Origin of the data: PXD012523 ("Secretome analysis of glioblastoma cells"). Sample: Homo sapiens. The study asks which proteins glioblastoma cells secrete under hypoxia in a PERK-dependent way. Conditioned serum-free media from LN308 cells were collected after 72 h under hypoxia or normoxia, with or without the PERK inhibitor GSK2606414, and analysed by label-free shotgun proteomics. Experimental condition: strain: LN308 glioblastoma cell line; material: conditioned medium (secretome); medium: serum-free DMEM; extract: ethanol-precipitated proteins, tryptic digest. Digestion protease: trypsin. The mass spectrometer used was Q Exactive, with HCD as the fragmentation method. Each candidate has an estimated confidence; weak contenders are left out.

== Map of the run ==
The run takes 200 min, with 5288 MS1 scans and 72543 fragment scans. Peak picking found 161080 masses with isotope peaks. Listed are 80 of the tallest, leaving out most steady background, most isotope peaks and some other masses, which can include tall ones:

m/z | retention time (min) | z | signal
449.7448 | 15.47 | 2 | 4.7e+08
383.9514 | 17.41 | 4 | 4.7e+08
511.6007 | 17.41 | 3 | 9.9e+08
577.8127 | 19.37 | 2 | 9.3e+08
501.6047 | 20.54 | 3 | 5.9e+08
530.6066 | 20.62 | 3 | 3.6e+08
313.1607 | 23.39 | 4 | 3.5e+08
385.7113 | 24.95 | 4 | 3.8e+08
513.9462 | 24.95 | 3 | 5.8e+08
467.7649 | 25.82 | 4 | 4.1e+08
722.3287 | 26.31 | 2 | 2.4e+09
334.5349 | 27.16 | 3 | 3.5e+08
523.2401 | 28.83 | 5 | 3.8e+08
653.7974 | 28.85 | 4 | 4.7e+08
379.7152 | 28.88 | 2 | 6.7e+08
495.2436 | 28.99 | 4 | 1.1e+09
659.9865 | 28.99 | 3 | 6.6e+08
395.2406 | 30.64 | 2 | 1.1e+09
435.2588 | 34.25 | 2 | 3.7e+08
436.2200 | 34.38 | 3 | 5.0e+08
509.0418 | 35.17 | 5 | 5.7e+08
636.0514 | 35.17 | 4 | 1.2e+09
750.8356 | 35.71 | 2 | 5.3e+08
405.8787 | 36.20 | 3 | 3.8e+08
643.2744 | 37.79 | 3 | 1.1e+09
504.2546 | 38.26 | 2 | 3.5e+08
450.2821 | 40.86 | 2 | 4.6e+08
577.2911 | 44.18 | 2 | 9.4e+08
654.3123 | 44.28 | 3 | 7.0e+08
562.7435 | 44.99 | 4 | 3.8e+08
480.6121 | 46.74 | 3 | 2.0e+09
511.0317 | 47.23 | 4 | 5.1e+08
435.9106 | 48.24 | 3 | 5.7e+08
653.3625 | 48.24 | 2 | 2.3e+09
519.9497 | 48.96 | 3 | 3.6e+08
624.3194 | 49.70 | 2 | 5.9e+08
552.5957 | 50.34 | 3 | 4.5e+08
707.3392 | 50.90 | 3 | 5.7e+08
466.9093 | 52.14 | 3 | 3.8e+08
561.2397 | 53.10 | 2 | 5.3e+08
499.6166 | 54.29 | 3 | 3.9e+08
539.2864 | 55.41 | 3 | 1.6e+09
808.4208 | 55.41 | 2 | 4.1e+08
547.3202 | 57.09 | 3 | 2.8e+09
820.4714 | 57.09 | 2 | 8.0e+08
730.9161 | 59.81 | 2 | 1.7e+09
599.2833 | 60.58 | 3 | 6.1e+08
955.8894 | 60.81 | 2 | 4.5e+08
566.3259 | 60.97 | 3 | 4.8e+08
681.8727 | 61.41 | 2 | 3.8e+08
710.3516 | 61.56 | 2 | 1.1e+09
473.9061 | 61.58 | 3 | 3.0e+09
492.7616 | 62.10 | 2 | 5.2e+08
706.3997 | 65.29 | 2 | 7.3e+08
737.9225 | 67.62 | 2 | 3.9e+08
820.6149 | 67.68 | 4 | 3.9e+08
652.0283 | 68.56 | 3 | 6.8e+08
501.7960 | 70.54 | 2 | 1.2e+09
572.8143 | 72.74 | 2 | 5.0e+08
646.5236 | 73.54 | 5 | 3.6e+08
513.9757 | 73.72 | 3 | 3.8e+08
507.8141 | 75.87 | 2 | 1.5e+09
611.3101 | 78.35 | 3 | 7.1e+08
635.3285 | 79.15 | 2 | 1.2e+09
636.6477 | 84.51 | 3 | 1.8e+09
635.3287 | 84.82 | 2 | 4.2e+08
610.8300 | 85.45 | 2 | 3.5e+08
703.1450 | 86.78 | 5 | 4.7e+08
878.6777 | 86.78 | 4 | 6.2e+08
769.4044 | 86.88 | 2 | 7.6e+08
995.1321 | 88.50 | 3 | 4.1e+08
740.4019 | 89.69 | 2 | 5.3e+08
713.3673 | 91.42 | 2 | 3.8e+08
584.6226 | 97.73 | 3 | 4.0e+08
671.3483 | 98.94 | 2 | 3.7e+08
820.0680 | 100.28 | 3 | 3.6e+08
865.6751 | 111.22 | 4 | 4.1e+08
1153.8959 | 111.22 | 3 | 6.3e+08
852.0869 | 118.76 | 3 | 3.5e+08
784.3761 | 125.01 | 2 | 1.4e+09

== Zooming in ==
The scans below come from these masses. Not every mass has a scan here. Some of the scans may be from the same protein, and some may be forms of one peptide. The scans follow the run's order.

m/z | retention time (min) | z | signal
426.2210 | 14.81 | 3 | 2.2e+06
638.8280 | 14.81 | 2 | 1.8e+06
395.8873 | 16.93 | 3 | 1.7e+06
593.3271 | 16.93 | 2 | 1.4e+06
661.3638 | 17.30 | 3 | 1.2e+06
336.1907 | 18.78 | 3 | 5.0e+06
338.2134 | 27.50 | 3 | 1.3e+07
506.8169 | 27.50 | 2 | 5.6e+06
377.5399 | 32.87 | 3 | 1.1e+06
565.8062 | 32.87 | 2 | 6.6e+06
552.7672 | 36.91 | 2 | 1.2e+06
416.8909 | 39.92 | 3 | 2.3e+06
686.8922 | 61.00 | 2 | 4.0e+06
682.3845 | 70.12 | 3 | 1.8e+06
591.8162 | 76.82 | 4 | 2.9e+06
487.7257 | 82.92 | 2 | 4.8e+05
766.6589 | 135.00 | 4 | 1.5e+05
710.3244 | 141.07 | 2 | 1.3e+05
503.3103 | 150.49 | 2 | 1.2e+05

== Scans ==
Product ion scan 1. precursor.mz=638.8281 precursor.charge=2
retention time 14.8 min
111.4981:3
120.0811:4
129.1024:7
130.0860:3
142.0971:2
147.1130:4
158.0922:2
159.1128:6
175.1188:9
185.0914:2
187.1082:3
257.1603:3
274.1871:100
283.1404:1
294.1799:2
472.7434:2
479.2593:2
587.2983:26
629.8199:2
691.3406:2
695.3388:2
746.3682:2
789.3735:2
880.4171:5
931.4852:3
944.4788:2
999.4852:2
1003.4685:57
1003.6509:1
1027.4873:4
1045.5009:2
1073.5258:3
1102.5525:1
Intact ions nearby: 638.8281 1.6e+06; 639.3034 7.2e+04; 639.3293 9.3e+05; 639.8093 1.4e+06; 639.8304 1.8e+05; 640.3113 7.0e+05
Fragment ions: 175.1188 (y1 +R) | 274.1871 (y2 +V) | 746.3682 (y6) | 187.1082 (b2 +SV) | 789.3735 (b7) | 1003.4685 (b9 +VD) | 158.0922 (y1-NH3) | 257.1603 (y2-NH3) | 1073.5258 (y9-NH3) | 159.1128 (a2) | 629.8199 (precursor-H2O 2+)
Proposed peptide: SVTSREEVDVR (confidence 99%)
Protein: Histidine--tRNA ligase, cytoplasmic (HARS1, P12081)

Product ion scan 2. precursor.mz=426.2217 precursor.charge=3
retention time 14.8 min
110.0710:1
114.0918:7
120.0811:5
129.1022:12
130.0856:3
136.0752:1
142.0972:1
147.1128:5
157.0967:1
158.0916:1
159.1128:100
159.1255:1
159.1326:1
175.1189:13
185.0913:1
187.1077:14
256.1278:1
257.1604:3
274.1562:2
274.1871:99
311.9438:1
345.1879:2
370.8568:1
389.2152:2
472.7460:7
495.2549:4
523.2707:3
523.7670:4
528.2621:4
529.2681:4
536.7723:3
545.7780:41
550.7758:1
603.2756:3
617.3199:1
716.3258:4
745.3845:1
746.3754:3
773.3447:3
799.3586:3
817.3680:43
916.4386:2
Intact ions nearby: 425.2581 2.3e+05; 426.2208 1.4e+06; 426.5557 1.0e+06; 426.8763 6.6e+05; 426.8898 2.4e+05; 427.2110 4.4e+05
The same neutral mass as scan 1, in a different charge state and at about the same time. The peaks in common include scan 1's b2, y1 and y2.
Fragment ions: 175.1189 (y1 +R) | 274.1871 (y2 +V) | 389.2152 (y3 +D) | 617.3199 (y5 +EV) | 495.2549 (y8 2+ +SRE) | 545.7780 (y9 2+ +T) | 187.1077 (b2 +SV) | 158.0916 (y1-NH3) | 257.1604 (y2-NH3) | 536.7723 (y9-H2O 2+) | 159.1128 (a2) | 345.1879 (internal-TSR)
Proposed peptide: SVTSREEVDVR (confidence 99%)
Protein: Histidine--tRNA ligase, cytoplasmic (HARS1, P12081)

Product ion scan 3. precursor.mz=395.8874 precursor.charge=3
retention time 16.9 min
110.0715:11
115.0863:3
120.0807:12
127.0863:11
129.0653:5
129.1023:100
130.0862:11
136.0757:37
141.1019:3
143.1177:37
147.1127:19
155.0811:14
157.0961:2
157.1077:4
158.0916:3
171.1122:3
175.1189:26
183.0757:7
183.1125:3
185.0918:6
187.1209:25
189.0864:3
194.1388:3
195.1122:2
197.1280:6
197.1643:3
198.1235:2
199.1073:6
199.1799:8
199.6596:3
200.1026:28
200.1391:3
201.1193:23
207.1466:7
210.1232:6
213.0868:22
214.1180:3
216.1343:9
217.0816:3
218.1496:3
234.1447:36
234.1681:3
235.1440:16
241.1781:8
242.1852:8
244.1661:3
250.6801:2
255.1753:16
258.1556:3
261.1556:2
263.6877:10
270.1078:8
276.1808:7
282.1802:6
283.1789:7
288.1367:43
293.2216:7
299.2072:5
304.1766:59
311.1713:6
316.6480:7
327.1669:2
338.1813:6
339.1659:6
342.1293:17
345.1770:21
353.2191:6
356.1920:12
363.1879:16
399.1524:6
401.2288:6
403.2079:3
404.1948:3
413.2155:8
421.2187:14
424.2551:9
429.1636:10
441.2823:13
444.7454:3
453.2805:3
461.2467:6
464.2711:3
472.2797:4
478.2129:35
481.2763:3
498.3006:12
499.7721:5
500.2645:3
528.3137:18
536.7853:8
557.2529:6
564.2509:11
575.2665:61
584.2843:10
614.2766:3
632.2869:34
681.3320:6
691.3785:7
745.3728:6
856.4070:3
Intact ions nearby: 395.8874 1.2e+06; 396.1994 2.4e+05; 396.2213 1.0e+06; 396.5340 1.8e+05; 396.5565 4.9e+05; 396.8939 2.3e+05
Fragment ions: 147.1127 (y1 +K) | 234.1447 (y2 +S) | 363.1879 (y3 +E) | 478.2129 (y4 +D) | 575.2665 (y5 +P) | 288.1367 (y5 2+) | 632.2869 (y6 +G) | 316.6480 (y6 2+) | 745.3728 (y7 +L) | 536.7853 (y10 2+ +KAQ) | 242.1852 (b2 +LK) | 441.2823 (b4 +AQ) | 129.1023 (y1-H2O) | 130.0862 (y1-NH3) | 216.1343 (y2-H2O) | 345.1770 (y3-H2O) | 557.2529 (y5-H2O) | 614.2766 (y6-H2O) | 856.4070 (y8-NH3) | 424.2551 (b4-NH3) | 270.1078 (internal-GPD) | 342.1293 (internal-PDE) | 399.1524 (internal-GPDE) | 429.1636 (internal-PDES)
Proposed peptide: LKAQLGPDESK (confidence 99%)
Protein: Histidine--tRNA ligase, cytoplasmic (HARS1, P12081)

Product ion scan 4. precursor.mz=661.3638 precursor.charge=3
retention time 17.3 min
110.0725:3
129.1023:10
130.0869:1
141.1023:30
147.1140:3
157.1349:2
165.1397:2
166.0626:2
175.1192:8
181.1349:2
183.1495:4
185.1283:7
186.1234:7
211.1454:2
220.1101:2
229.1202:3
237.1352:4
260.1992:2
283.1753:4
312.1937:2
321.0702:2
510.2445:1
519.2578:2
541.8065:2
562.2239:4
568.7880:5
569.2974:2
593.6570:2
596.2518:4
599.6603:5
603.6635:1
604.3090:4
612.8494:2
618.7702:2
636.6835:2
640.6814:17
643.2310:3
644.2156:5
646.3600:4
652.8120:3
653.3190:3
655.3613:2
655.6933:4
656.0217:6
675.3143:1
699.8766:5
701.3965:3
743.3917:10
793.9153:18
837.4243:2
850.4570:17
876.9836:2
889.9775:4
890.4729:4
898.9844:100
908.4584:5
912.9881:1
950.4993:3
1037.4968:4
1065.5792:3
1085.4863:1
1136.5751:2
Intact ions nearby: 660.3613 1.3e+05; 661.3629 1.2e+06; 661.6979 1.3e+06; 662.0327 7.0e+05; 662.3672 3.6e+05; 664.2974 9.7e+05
Fragment ions: 175.1192 (y1 +R) | 701.3965 (y6) | 541.8065 (y9 2+ +PQR) | 612.8494 (y11 2+ +AA) | 699.8766 (y13 2+ +SS) | 743.3917 (y14 2+ +S) | 793.9153 (y15 2+ +T) | 850.4570 (y16 2+ +L) | 898.9844 (y17 2+ +P) | 599.6603 (y17 3+) | 283.1753 (b2 +K[Carbamidomethyl]P) | 1065.5792 (y9-NH3) | 889.9775 (y17-H2O 2+) | 890.4729 (y17-NH3 2+) | 655.3613 (precursor-H2O 3+) | 655.6933 (precursor-NH3 3+) | 183.1495 (internal-PL-CO) | 211.1454 (internal-PL) | 312.1937 (internal-PLT) | 656.0217 (precursor-NH3 3+ 13C)
Proposed peptide: K[Carbamidomethyl]PLTSSSAAPQRPISTQR (confidence 50%); else [Carbamidomethyl]-KPLTSSSAAPQRPISTQR (confidence 40%)
Protein: Microtubule-associated protein RP/EB family member 1 (MAPRE1, Q15691)

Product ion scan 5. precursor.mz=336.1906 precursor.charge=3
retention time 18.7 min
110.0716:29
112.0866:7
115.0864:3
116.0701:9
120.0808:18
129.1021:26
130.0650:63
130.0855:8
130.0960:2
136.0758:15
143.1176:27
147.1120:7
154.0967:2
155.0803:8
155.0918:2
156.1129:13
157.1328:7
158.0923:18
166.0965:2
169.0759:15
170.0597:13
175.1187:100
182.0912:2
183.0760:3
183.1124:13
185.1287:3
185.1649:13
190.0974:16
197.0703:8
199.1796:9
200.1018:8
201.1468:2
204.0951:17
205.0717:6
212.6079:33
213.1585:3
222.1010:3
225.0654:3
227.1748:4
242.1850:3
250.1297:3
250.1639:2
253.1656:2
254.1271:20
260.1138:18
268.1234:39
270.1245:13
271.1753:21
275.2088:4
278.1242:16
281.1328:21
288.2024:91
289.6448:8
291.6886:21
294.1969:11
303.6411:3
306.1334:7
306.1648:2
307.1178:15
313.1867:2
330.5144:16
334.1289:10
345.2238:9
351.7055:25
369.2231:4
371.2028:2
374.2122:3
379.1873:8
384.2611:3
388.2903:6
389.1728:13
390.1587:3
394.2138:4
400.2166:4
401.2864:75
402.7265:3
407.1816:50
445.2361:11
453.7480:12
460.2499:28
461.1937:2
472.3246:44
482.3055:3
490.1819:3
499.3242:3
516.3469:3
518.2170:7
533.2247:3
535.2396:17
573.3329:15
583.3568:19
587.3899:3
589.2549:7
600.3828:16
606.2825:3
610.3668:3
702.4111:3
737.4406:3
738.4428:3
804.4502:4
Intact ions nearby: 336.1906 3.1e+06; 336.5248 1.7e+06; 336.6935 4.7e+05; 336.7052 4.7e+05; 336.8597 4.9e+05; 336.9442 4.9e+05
Fragment ions: 175.1187 (y1 +R) | 288.2024 (y2 +L) | 401.2864 (y3 +L) | 201.1468 (y3 2+) | 185.1287 (b2 +AL) | 158.0923 (y1-NH3) | 271.1753 (y2-NH3) | 384.2611 (y3-NH3) | 157.1328 (a2) | 330.5144 (precursor-NH3 3+) | 535.2396 (internal-LYEE) | 112.0866 (immonium R-NH3) | 136.0758 (immonium Y)
Proposed peptide: ALYEELLR (confidence 75%); else none of these (confidence 25%)
Protein: BEN domain-containing protein 5 (BEND5, Q7L4P6), if the peptide is right

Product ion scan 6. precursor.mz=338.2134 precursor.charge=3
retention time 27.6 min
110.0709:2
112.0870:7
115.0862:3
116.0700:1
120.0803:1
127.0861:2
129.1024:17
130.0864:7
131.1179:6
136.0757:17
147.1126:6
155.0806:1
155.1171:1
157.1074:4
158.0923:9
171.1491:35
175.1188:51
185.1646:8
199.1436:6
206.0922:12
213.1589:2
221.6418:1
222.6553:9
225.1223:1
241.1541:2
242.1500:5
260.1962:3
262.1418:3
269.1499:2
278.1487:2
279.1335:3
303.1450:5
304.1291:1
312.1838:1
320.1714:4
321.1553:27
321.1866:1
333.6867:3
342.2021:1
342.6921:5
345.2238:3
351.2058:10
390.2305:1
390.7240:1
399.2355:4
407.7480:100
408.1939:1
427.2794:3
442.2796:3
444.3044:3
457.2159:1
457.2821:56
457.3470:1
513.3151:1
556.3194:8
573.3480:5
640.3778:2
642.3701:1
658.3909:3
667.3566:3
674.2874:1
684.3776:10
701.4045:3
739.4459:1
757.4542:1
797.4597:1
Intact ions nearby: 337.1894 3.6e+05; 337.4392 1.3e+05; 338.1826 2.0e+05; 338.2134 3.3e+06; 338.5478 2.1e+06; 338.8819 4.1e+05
Fragment ions: 175.1188 (y1 +R) | 444.3044 (y3 +LR) | 222.6553 (y3 2+) | 573.3480 (y4 +E) | 701.4045 (y5 +Q) | 351.2058 (y5 2+) | 407.7480 (y6 2+ +L) | 457.2821 (y7 2+ +V) | 199.1436 (b2 +VV) | 157.1074 (y1-H2O) | 158.0923 (y1-NH3) | 427.2794 (y3-NH3) | 556.3194 (y4-NH3) | 684.3776 (y5-NH3) | 342.2021 (y5-H2O 2+) | 342.6921 (y5-NH3 2+) | 797.4597 (y6-NH3) | 399.2355 (y6-NH3 2+) | 171.1491 (a2) | 185.1646 (internal-VL-CO) | 213.1589 (internal-VL) | 242.1500 (internal-LQ) | 112.0870 (immonium R-NH3)
Proposed peptide: VVLQELRR (confidence 99%)
Protein: Ubiquitin-conjugating enzyme E2 variant 1 (UBE2V1, Q13404) (or a close relative)

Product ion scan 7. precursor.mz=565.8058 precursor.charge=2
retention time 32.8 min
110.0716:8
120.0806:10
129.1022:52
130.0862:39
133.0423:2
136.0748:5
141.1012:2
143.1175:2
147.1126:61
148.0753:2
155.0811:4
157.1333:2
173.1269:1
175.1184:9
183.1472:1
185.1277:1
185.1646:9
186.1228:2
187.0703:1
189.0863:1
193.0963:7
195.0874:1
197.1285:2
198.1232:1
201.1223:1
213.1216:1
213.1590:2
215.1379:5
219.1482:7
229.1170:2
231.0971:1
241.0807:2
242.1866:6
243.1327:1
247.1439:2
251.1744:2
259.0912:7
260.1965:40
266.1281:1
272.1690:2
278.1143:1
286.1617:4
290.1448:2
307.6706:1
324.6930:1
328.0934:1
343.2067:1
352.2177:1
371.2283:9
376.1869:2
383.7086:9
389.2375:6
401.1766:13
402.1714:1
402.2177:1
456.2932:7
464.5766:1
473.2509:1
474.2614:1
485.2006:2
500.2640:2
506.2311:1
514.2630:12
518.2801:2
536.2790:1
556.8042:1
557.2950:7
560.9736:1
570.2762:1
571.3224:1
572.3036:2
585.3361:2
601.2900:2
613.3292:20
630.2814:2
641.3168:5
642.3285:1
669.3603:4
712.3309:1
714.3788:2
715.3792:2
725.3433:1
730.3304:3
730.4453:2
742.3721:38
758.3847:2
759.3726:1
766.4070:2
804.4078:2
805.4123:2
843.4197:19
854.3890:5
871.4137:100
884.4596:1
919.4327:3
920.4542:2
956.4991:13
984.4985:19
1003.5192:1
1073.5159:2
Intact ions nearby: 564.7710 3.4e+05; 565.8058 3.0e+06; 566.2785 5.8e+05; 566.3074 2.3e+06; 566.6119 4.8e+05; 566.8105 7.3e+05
Fragment ions: 147.1126 (y1 +K) | 260.1965 (y2 +I) | 389.2375 (y3 +E) | 518.2801 (y4 +E) | 401.1766 (b3 +RED) | 514.2630 (b4 +L) | 613.3292 (b5 +V) | 742.3721 (b6 +E) | 871.4137 (b7 +E) | 984.4985 (b8 +I) | 129.1022 (y1-H2O) | 130.0862 (y1-NH3) | 242.1866 (y2-H2O) | 371.2283 (y3-H2O) | 956.4991 (y8-H2O) | 725.3433 (b6-NH3) | 854.3890 (b7-NH3) | 585.3361 (a5) | 714.3788 (a6) | 843.4197 (a7) | 556.8042 (precursor-H2O 2+) | 557.2950 (precursor-NH3 2+) | 185.1646 (internal-LV-CO) | 201.1223 (internal-DL-CO) | 213.1590 (internal-LV) | 215.1379 (internal-EI-CO) | 229.1170 (internal-DL) | 231.0971 (internal-EE-CO) | 241.0807 (internal-EE-H2O) | 243.1327 (internal-EI) | 259.0912 (internal-EE)
Proposed peptide: REDLVEEIK (confidence 99%)
Protein: Histidine--tRNA ligase, cytoplasmic (HARS1, P12081)

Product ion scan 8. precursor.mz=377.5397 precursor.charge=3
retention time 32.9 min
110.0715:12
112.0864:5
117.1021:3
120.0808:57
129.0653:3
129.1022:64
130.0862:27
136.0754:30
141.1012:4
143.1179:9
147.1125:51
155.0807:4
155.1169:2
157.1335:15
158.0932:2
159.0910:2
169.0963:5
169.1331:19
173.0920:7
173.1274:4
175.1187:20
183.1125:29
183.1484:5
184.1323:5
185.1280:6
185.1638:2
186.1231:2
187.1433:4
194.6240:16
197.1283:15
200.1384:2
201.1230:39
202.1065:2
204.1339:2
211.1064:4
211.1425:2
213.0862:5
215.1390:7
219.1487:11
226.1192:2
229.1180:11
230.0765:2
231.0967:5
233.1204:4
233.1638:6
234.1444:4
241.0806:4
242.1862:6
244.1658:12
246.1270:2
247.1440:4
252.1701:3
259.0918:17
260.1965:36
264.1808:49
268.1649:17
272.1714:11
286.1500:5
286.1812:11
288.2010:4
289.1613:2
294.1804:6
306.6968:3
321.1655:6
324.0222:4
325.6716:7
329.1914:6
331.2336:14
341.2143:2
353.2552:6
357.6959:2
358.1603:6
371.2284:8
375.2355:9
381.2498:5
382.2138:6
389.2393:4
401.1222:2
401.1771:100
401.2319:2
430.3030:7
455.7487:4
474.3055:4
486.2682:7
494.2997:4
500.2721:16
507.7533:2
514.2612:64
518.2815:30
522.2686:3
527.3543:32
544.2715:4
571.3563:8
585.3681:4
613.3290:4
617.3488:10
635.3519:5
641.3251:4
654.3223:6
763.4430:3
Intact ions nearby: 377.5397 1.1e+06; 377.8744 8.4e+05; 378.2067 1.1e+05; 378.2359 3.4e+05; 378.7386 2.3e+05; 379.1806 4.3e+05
Same neutral mass as scan 7, in a different charge state and at about the same time. Recurring here: scan 7's b3, b4, b5, y1, y2, y3 and y4.
Fragment ions: 147.1125 (y1 +K) | 260.1965 (y2 +I) | 389.2393 (y3 +E) | 518.2815 (y4 +E) | 617.3488 (y5 +V) | 286.1500 (b2 +RE) | 401.1771 (b3 +D) | 514.2612 (b4 +L) | 613.3290 (b5 +V) | 129.1022 (y1-H2O) | 130.0862 (y1-NH3) | 242.1862 (y2-H2O) | 371.2284 (y3-H2O) | 500.2721 (y4-H2O) | 486.2682 (a4) | 358.1603 (internal-EDL) | 112.0864 (immonium R-NH3)
Proposed peptide: REDLVEEIK (confidence 99%)
Protein: Histidine--tRNA ligase, cytoplasmic (HARS1, P12081)

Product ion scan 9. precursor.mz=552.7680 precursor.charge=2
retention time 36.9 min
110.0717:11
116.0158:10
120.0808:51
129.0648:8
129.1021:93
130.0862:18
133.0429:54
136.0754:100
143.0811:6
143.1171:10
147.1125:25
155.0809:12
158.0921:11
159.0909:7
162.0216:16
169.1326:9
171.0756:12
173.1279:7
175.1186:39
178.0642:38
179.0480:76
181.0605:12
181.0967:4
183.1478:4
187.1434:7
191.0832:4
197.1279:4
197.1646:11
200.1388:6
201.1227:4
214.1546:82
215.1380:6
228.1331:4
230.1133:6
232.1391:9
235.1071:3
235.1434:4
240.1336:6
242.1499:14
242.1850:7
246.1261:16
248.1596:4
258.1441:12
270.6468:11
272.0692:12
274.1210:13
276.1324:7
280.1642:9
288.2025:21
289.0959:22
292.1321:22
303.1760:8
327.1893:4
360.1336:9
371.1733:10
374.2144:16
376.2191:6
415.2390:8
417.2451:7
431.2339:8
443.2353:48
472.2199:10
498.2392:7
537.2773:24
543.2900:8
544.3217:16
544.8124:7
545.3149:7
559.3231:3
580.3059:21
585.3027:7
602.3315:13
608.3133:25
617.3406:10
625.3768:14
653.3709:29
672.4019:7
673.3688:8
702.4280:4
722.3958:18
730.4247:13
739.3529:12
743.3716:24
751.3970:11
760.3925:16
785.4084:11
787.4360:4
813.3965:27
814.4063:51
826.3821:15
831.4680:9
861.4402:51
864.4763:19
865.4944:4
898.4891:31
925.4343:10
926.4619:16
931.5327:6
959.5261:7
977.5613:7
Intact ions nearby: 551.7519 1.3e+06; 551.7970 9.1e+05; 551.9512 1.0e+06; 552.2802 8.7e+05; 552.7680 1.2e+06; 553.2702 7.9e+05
Fragment ions: 179.0480 (y1 +C[Carbamidomethyl]) | 292.1321 (y2 +I) | 443.2353 (b4) | 270.6468 (b5 2+ +P) | 653.3709 (b6 +L) | 327.1893 (b6 2+) | 813.3965 (b7 +C[Carbamidomethyl]) | 274.1210 (y2-H2O) | 415.2390 (a4) | 625.3768 (a6) | 785.4084 (a7) | 133.0429 (immonium C(cam))
Proposed peptide: RTGQPLC[Carbamidomethyl]IC[Carbamidomethyl] (confidence 90%)
Protein: Histidine--tRNA ligase, cytoplasmic (HARS1, P12081)

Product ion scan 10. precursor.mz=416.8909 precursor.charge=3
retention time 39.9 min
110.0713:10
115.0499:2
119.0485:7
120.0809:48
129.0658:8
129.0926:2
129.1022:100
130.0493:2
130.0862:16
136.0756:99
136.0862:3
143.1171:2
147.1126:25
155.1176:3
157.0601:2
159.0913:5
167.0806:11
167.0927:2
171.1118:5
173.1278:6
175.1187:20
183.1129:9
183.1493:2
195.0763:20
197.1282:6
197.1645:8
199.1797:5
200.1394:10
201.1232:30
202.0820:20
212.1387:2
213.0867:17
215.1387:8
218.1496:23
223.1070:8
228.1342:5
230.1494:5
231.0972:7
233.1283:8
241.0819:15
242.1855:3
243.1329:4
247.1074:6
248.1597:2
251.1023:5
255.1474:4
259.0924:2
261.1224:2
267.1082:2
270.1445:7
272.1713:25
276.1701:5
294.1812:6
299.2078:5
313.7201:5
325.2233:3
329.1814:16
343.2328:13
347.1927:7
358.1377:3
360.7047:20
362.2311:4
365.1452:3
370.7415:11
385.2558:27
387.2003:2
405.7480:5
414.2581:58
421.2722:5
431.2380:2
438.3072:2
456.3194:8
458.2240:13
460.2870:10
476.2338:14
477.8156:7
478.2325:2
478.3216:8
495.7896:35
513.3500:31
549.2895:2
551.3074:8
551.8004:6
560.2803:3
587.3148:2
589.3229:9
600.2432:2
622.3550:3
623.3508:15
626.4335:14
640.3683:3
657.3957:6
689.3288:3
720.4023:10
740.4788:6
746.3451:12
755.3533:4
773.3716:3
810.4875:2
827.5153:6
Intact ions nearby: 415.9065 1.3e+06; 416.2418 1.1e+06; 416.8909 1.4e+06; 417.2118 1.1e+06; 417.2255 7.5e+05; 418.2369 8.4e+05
Fragment ions: 175.1187 (y1 +R) | 272.1713 (y2 +P) | 385.2558 (y3 +L) | 513.3500 (y4 +K) | 626.4335 (y5 +L) | 313.7201 (y5 2+) | 740.4788 (y6 +N) | 370.7415 (y6 2+) | 827.5153 (y7 +S) | 414.2581 (y7 2+) | 495.7896 (y8 2+ +Y) | 259.0924 (b2 +EE) | 255.1474 (y2-NH3) | 362.2311 (y6-NH3 2+) | 810.4875 (y7-NH3) | 405.7480 (y7-NH3 2+) | 551.3074 (y9-H2O 2+) | 551.8004 (y9-NH3 2+) | 241.0819 (b2-H2O) | 231.0972 (a2) | 365.1452 (internal-YSN) | 478.2325 (internal-YSNL) | 136.0756 (immonium Y)
Proposed peptide: EEYSNLKLPR (confidence 99%)
Protein: Attractin (ATRN, O75882)
Looks chimeric with: FKDLGEEHFK [z=3] - 147.1126 (y1) | 276.1701 (b2) | 294.1812 (y2) | 431.2380 (y3) | 560.2803 (y4) | 689.3288 (y5) | 746.3451 (y6)

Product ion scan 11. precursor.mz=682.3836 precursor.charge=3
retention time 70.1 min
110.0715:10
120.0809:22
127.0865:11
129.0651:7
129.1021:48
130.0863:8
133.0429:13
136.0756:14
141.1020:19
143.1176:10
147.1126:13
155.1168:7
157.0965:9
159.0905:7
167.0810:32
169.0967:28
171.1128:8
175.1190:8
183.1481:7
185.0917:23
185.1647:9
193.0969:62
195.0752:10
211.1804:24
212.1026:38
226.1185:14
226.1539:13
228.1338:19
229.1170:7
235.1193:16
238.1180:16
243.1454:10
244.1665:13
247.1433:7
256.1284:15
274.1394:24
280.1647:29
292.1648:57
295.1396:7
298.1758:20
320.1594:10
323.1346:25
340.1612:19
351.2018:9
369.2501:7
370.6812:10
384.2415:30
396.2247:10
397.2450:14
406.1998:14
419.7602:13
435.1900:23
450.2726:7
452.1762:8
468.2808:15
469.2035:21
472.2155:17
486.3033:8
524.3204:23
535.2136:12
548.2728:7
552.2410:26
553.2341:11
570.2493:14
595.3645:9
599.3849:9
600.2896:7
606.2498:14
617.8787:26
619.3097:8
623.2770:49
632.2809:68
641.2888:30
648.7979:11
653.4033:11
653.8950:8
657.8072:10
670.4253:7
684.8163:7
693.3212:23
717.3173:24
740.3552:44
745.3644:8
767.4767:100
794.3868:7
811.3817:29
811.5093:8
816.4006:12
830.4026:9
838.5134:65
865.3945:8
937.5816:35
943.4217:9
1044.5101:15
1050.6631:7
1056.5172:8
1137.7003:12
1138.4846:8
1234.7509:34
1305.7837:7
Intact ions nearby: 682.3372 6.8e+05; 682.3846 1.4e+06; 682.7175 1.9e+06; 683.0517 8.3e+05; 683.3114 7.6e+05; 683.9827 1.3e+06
Fragment ions: 147.1126 (y1 +K) | 244.1665 (y2 +P) | 486.3033 (y4 +NK) | 599.3849 (y5 +L) | 670.4253 (y6 +A) | 767.4767 (y7 +P) | 384.2415 (y7 2+) | 838.5134 (y8 +A) | 419.7602 (y8 2+) | 937.5816 (y9 +V) | 1050.6631 (y10 +L) | 1137.7003 (y11 +S) | 1234.7509 (y12 +P) | 617.8787 (y12 2+) | 1305.7837 (y13 +A) | 653.4033 (y13 2+) | 212.1026 (b2 +[Delta:H(2)C(2)]-QG) | 340.1612 (b3 +Q) | 469.2035 (b4 +E) | 570.2493 (b5 +T) | 641.2888 (b6 +A) | 740.3552 (b7 +V) | 129.1021 (y1-H2O) | 130.0863 (y1-NH3) | 226.1539 (y2-H2O) | 195.0752 (b2-NH3) | 323.1346 (b3-NH3) | 452.1762 (b4-NH3) | 552.2410 (b5-H2O) | 623.2770 (b6-H2O) | 127.0865 (a1) | 141.1020 (internal-AP-CO) | 143.1176 (internal-AV-CO) | 157.0965 (internal-PS-CO) | 167.0810 (internal-PS-H2O) | 169.0967 (internal-AP) | 171.1128 (internal-AV) | 185.0917 (internal-PS) | 228.1338 (internal-LN) | 238.1180 (internal-APS-H2O) | 243.1454 (internal-NK) | 256.1284 (internal-APS) | 280.1647 (internal-PSL-H2O) | 298.1758 (internal-PSL) | 396.2247 (internal-PALN) | 397.2450 (internal-PSLV) | 468.2808 (internal-PSLVA) | 524.3204 (internal-PALNK)
Proposed peptide: [Delta:H(2)C(2)]-QGQETAVAPSLVAPALNKPK (confidence 85%); else none of these (confidence 15%)
Protein: Microtubule-associated protein RP/EB family member 1 (MAPRE1, Q15691)

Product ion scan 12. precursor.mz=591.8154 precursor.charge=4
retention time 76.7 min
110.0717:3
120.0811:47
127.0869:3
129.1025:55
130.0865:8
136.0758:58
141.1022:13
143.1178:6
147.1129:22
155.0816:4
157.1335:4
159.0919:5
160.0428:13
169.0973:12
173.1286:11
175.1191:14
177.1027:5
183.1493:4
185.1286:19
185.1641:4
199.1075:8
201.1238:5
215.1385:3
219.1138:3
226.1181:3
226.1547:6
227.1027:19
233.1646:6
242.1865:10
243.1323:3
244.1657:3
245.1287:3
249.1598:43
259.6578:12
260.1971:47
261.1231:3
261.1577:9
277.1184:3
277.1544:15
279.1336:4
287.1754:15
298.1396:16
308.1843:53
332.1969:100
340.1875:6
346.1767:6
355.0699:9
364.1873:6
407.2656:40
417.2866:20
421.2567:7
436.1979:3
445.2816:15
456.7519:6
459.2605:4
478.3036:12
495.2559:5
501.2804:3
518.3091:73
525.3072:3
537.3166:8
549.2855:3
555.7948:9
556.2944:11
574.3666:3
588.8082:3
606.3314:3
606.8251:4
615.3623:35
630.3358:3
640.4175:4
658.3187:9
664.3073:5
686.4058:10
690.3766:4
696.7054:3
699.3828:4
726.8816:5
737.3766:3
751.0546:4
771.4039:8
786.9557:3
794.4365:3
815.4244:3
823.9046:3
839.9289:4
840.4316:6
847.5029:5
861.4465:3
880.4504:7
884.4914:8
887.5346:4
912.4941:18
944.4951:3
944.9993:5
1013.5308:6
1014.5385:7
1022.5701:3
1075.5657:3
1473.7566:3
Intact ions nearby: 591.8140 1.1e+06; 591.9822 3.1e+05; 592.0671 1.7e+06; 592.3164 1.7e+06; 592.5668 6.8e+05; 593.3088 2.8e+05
Fragment ions: 175.1191 (y1 +R) | 421.2567 (y3 +FV) | 518.3091 (y4 +P) | 259.6578 (y4 2+) | 615.3623 (y5 +P) | 308.1843 (y5 2+) | 686.4058 (y6 +A) | 912.4941 (y8 +PE) | 456.7519 (y8 2+) | 1075.5657 (y9 +Y) | 823.9046 (y14 2+) | 880.4504 (y15 2+ +I) | 944.4951 (y16 2+ +K) | 696.7054 (y18 3+ +SL) | 751.0546 (y19 3+ +Y) | 277.1544 (b2 +IY) | 364.1873 (b3 +S) | 726.8816 (b12 2+) | 839.9289 (b14 2+ +PE) | 501.2804 (y4-NH3) | 346.1767 (b3-H2O) | 459.2605 (b4-H2O) | 495.2559 (b8-H2O 2+) | 249.1598 (a2) | 298.1396 (internal-PEA) | 120.0811 (immonium F) | 136.0758 (immonium Y) | 840.4316 (b14 2+ 13C) | 944.9993 (y16 2+ 13C)
Proposed peptide: IYSLKIEC[Carbamidomethyl]GPKYPEAPPFVR (confidence 99%)
Protein: Ubiquitin-conjugating enzyme E2 variant 1 (UBE2V1, Q13404)

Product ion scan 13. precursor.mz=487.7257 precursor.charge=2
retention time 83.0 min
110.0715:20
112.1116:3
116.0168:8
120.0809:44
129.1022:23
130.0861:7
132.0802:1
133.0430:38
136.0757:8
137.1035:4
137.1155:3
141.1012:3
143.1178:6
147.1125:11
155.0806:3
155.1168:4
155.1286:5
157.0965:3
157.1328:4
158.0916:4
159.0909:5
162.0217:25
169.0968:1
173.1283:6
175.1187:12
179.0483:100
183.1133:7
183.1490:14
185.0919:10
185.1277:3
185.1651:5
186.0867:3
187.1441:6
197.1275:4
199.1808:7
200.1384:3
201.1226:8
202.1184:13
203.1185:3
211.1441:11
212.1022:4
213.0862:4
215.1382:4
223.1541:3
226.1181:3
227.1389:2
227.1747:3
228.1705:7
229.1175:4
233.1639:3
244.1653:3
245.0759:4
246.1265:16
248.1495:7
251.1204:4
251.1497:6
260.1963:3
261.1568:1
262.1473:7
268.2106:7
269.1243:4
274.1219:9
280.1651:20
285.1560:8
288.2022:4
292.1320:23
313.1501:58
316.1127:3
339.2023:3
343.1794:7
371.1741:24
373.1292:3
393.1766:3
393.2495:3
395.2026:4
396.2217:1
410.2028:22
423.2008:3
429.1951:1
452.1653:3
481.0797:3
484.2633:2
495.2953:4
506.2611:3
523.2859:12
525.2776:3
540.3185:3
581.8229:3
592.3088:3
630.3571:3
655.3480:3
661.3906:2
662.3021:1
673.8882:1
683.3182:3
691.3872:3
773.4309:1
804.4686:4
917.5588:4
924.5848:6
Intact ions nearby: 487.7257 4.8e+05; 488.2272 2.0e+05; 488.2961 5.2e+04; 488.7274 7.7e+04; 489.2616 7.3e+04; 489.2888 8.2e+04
Compared with scan 9, this peptide measures about 130.08 Da lighter. Shared peaks include that scan's y1 and y2. Moved by the same mass: that scan's b4 to 313.1501 (b3 here), b6 to 523.2859 (b5 here), b7 to 683.3182 (b6 here).
Fragment ions: 179.0483 (y1 +C[Carbamidomethyl]) | 292.1320 (y2 +I) | 452.1653 (y3 +C[Carbamidomethyl]) | 662.3021 (y5 +PL) | 185.0919 (b2 +[Delta:H(2)C(2)]-TG) | 313.1501 (b3 +Q) | 410.2028 (b4 +P) | 523.2859 (b5 +L) | 683.3182 (b6 +C[Carbamidomethyl]) | 274.1219 (y2-H2O) | 393.1766 (b4-NH3) | 506.2611 (b5-NH3) | 157.0965 (a2) | 285.1560 (a3) | 495.2953 (a5) | 339.2023 (internal-QPL) | 371.1741 (internal-PLC[Carbamidomethyl]) | 396.2217 (internal-GQPL) | 133.0430 (immonium C(cam))
Proposed peptide: [Delta:H(2)C(2)]-TGQPLC[Carbamidomethyl]IC[Carbamidomethyl] (confidence 90%)
Protein: Histidine--tRNA ligase, cytoplasmic (HARS1, P12081)

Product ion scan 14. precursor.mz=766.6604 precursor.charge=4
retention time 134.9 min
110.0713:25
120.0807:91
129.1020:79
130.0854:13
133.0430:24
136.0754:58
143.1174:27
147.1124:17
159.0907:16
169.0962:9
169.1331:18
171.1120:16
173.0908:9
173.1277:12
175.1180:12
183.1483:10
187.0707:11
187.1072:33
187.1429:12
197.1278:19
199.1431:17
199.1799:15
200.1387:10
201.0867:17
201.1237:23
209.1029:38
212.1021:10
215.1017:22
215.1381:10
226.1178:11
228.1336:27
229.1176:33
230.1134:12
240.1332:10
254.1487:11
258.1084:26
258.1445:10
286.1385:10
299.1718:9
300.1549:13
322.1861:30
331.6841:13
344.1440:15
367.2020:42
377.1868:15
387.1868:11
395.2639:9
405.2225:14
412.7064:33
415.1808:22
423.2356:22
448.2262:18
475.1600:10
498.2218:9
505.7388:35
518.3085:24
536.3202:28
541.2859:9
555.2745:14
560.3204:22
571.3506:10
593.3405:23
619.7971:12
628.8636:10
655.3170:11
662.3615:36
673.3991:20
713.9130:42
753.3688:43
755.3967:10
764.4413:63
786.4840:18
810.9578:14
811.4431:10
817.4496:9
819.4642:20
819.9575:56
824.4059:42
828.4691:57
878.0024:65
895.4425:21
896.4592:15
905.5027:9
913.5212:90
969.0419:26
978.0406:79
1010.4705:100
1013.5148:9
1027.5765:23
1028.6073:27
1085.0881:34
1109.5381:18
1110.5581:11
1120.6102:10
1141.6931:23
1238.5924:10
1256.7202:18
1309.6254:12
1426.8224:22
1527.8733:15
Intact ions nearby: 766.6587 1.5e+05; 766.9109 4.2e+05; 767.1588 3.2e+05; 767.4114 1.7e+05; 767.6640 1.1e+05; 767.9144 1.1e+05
Fragment ions: 147.1124 (y1 +K) | 560.3204 (y4 +RQE) | 673.3991 (y5 +L) | 786.4840 (y6 +I) | 1028.6073 (y8 +LE) | 1141.6931 (y9 +L) | 571.3506 (y9 2+) | 1256.7202 (y10 +D) | 628.8636 (y10 2+) | 1426.8224 (y12 +GL) | 713.9130 (y12 2+) | 1527.8733 (y13 +T) | 764.4413 (y13 2+) | 828.4691 (y14 2+ +Q) | 878.0024 (y15 2+ +V) | 913.5212 (y16 2+ +A) | 978.0406 (y17 2+ +E) | 1027.5765 (y18 2+ +V) | 1085.0881 (y19 2+ +D) | 1120.6102 (y20 2+ +A) | 209.1029 (b2 +AH) | 322.1861 (b3 +I) | 423.2356 (b4 +T) | 536.3202 (b5 +L) | 593.3405 (b6 +G) | 753.3688 (b7 +C[Carbamidomethyl]) | 377.1868 (b7 2+) | 824.4059 (b8 +A) | 412.7064 (b8 2+) | 895.4425 (b9 +A) | 448.2262 (b9 2+) | 1010.4705 (b10 +D) | 505.7388 (b10 2+) | 1109.5381 (b11 +V) | 555.2745 (b11 2+) | 1238.5924 (b12 +E) | 619.7971 (b12 2+) | 1309.6254 (b13 +A) | 655.3170 (b13 2+) | 129.1020 (y1-H2O) | 130.0854 (y1-NH3) | 258.1445 (y2-H2O) | 387.1868 (y3-NH3) | 819.4642 (y14-H2O 2+) | 819.9575 (y14-NH3 2+) | 969.0419 (y17-H2O 2+) | 405.2225 (b4-H2O) | 518.3085 (b5-H2O) | 143.1174 (internal-LG-CO) | 171.1120 (internal-LG) | 173.0908 (internal-EA-CO) | 187.0707 (internal-AD) | 187.1072 (internal-DV-CO) | 187.1429 (internal-IT-CO) | 197.1278 (internal-IT-H2O) | 200.1387 (internal-VQ-CO) | 201.0867 (internal-EA) | 201.1237 (internal-VE-CO) | 212.1021 (internal-QT-H2O) | 215.1017 (internal-DV) | 215.1381 (internal-IT) | 228.1336 (internal-VQ) | 229.1176 (internal-VE) | 230.1134 (internal-QT) | 258.1084 (internal-QE) | 286.1385 (internal-ADV) | 299.1718 (internal-AVQ) | 300.1549 (internal-VEA) | 344.1440 (internal-DVE) | 415.1808 (internal-ADVE) | 110.0713 (immonium H) | 133.0430 (immonium C(cam))
Proposed peptide: AHITLGC[Carbamidomethyl]AADVEAVQTGLDLLEILRQEK (confidence 99%)
Protein: 2',3'-cyclic-nucleotide 3'-phosphodiesterase (CNP, P09543)

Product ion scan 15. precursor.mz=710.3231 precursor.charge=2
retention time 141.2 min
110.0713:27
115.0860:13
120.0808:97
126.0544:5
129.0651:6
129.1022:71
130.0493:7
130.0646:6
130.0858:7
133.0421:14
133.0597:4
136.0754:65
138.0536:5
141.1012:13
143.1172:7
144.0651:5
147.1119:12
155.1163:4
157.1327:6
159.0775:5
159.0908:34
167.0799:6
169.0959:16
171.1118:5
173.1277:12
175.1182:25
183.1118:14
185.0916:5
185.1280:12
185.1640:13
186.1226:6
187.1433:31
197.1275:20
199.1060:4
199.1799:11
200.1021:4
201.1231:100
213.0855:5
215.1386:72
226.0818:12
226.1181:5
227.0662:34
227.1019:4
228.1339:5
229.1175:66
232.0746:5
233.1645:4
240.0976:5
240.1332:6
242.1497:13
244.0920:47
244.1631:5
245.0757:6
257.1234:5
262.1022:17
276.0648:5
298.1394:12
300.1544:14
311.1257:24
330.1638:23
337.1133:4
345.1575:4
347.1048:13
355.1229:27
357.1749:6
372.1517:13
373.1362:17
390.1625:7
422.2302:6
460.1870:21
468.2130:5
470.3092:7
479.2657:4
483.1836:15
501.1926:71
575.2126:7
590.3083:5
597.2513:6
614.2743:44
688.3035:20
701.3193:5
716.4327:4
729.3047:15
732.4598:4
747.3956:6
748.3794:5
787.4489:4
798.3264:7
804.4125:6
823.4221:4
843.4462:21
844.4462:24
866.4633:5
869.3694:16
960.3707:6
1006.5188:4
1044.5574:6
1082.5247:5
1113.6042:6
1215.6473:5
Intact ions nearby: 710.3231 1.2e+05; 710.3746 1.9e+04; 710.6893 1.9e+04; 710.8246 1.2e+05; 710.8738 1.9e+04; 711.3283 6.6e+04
Fragment ions: no assignments
Proposed peptide: no reliable match

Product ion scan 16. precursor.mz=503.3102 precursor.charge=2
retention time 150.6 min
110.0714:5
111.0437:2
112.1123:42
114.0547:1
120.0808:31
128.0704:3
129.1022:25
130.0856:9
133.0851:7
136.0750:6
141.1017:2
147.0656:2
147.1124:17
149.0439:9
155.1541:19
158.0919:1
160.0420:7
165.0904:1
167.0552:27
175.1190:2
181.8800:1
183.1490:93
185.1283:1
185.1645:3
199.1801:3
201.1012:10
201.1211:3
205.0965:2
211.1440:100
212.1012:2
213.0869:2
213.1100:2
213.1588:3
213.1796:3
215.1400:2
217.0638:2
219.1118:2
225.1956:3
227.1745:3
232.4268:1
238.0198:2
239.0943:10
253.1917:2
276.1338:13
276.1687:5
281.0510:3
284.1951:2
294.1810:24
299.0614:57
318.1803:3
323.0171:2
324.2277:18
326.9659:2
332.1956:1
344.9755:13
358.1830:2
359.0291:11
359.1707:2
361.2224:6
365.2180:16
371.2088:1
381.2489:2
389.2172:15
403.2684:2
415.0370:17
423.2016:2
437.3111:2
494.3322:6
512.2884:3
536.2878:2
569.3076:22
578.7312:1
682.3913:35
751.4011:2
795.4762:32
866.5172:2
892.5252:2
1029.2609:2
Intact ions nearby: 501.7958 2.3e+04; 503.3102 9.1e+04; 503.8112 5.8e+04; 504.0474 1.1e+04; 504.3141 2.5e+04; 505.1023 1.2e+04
Fragment ions: 147.1124 (y1 +K) | 294.1810 (y2 +F) | 365.2180 (y3 +A) | 512.2884 (y4 +F) | 569.3076 (y5 +G) | 682.3913 (y6 +L) | 795.4762 (y7 +I) | 866.5172 (y8 +A) | 211.1440 (b2 +[Delta:H(2)C(2)]-IA) | 324.2277 (b3 +I) | 437.3111 (b4 +L) | 494.3322 (b5 +G) | 129.1022 (y1-H2O) | 130.0856 (y1-NH3) | 276.1687 (y2-H2O) | 112.1123 (a1) | 183.1490 (a2) | 185.1283 (internal-AI) | 199.1801 (internal-IL-CO) | 205.0965 (internal-GF) | 219.1118 (internal-FA) | 227.1745 (internal-IL) | 276.1338 (internal-GFA) | 284.1951 (internal-ILG) | 318.1803 (internal-LGF) | 389.2172 (internal-LGFA) | 423.2016 (internal-GFAF) | 120.0808 (immonium F)
Proposed peptide: [Delta:H(2)C(2)]-IAILGFAFK (confidence 90%)
Protein: UDP-glucose 6-dehydrogenase (UGDH, O60701)

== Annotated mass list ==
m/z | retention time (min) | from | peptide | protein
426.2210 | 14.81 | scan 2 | SVTSREEVDVR | HARS1
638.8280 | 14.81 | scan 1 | SVTSREEVDVR | HARS1
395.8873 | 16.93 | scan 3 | LKAQLGPDESK | HARS1
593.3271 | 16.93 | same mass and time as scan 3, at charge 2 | LKAQLGPDESK | HARS1
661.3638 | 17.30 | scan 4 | K[Carbamidomethyl]PLTSSSAAPQRPISTQR (site uncertain) | MAPRE1
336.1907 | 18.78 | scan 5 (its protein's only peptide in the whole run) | ALYEELLR (uncertain) | BEND5, if the peptide is right (rests on one peptide)
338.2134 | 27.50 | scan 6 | VVLQELRR | UBE2V1 (or a close relative)
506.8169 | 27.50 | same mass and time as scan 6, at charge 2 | VVLQELRR | UBE2V1 (or a close relative)
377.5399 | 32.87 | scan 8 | REDLVEEIK | HARS1
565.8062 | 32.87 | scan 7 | REDLVEEIK | HARS1
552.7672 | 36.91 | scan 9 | RTGQPLC[Carbamidomethyl]IC[Carbamidomethyl] | HARS1
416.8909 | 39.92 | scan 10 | EEYSNLKLPR | ATRN
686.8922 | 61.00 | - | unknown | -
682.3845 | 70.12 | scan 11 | [Delta:H(2)C(2)]-QGQETAVAPSLVAPALNKPK | MAPRE1
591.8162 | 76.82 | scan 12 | IYSLKIEC[Carbamidomethyl]GPKYPEAPPFVR | UBE2V1
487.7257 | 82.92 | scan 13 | [Delta:H(2)C(2)]-TGQPLC[Carbamidomethyl]IC[Carbamidomethyl] | HARS1
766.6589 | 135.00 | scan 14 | AHITLGC[Carbamidomethyl]AADVEAVQTGLDLLEILRQEK | CNP
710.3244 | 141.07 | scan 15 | unknown | -
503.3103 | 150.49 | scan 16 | [Delta:H(2)C(2)]-IAILGFAFK | UGDH

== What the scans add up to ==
- Scans 1, 2, 3, 7, 8, 9 and 13: 5 peptides of Histidine--tRNA ligase, cytoplasmic (HARS1, P12081). These scans cover residues 41-51, 480-499 and 501-509 of its 509 residues.
- Scans 4 and 11: 2 peptides of Microtubule-associated protein RP/EB family member 1 (MAPRE1, Q15691). These scans cover residues 131-168 of its 268 residues.
- Scans 6 and 12: 2 peptides of Ubiquitin-conjugating enzyme E2 variant 1 (UBE2V1, Q13404). These scans cover residues 64-83 and 119-126 of its 147 residues. 1 of the peptides could also come from a close relative.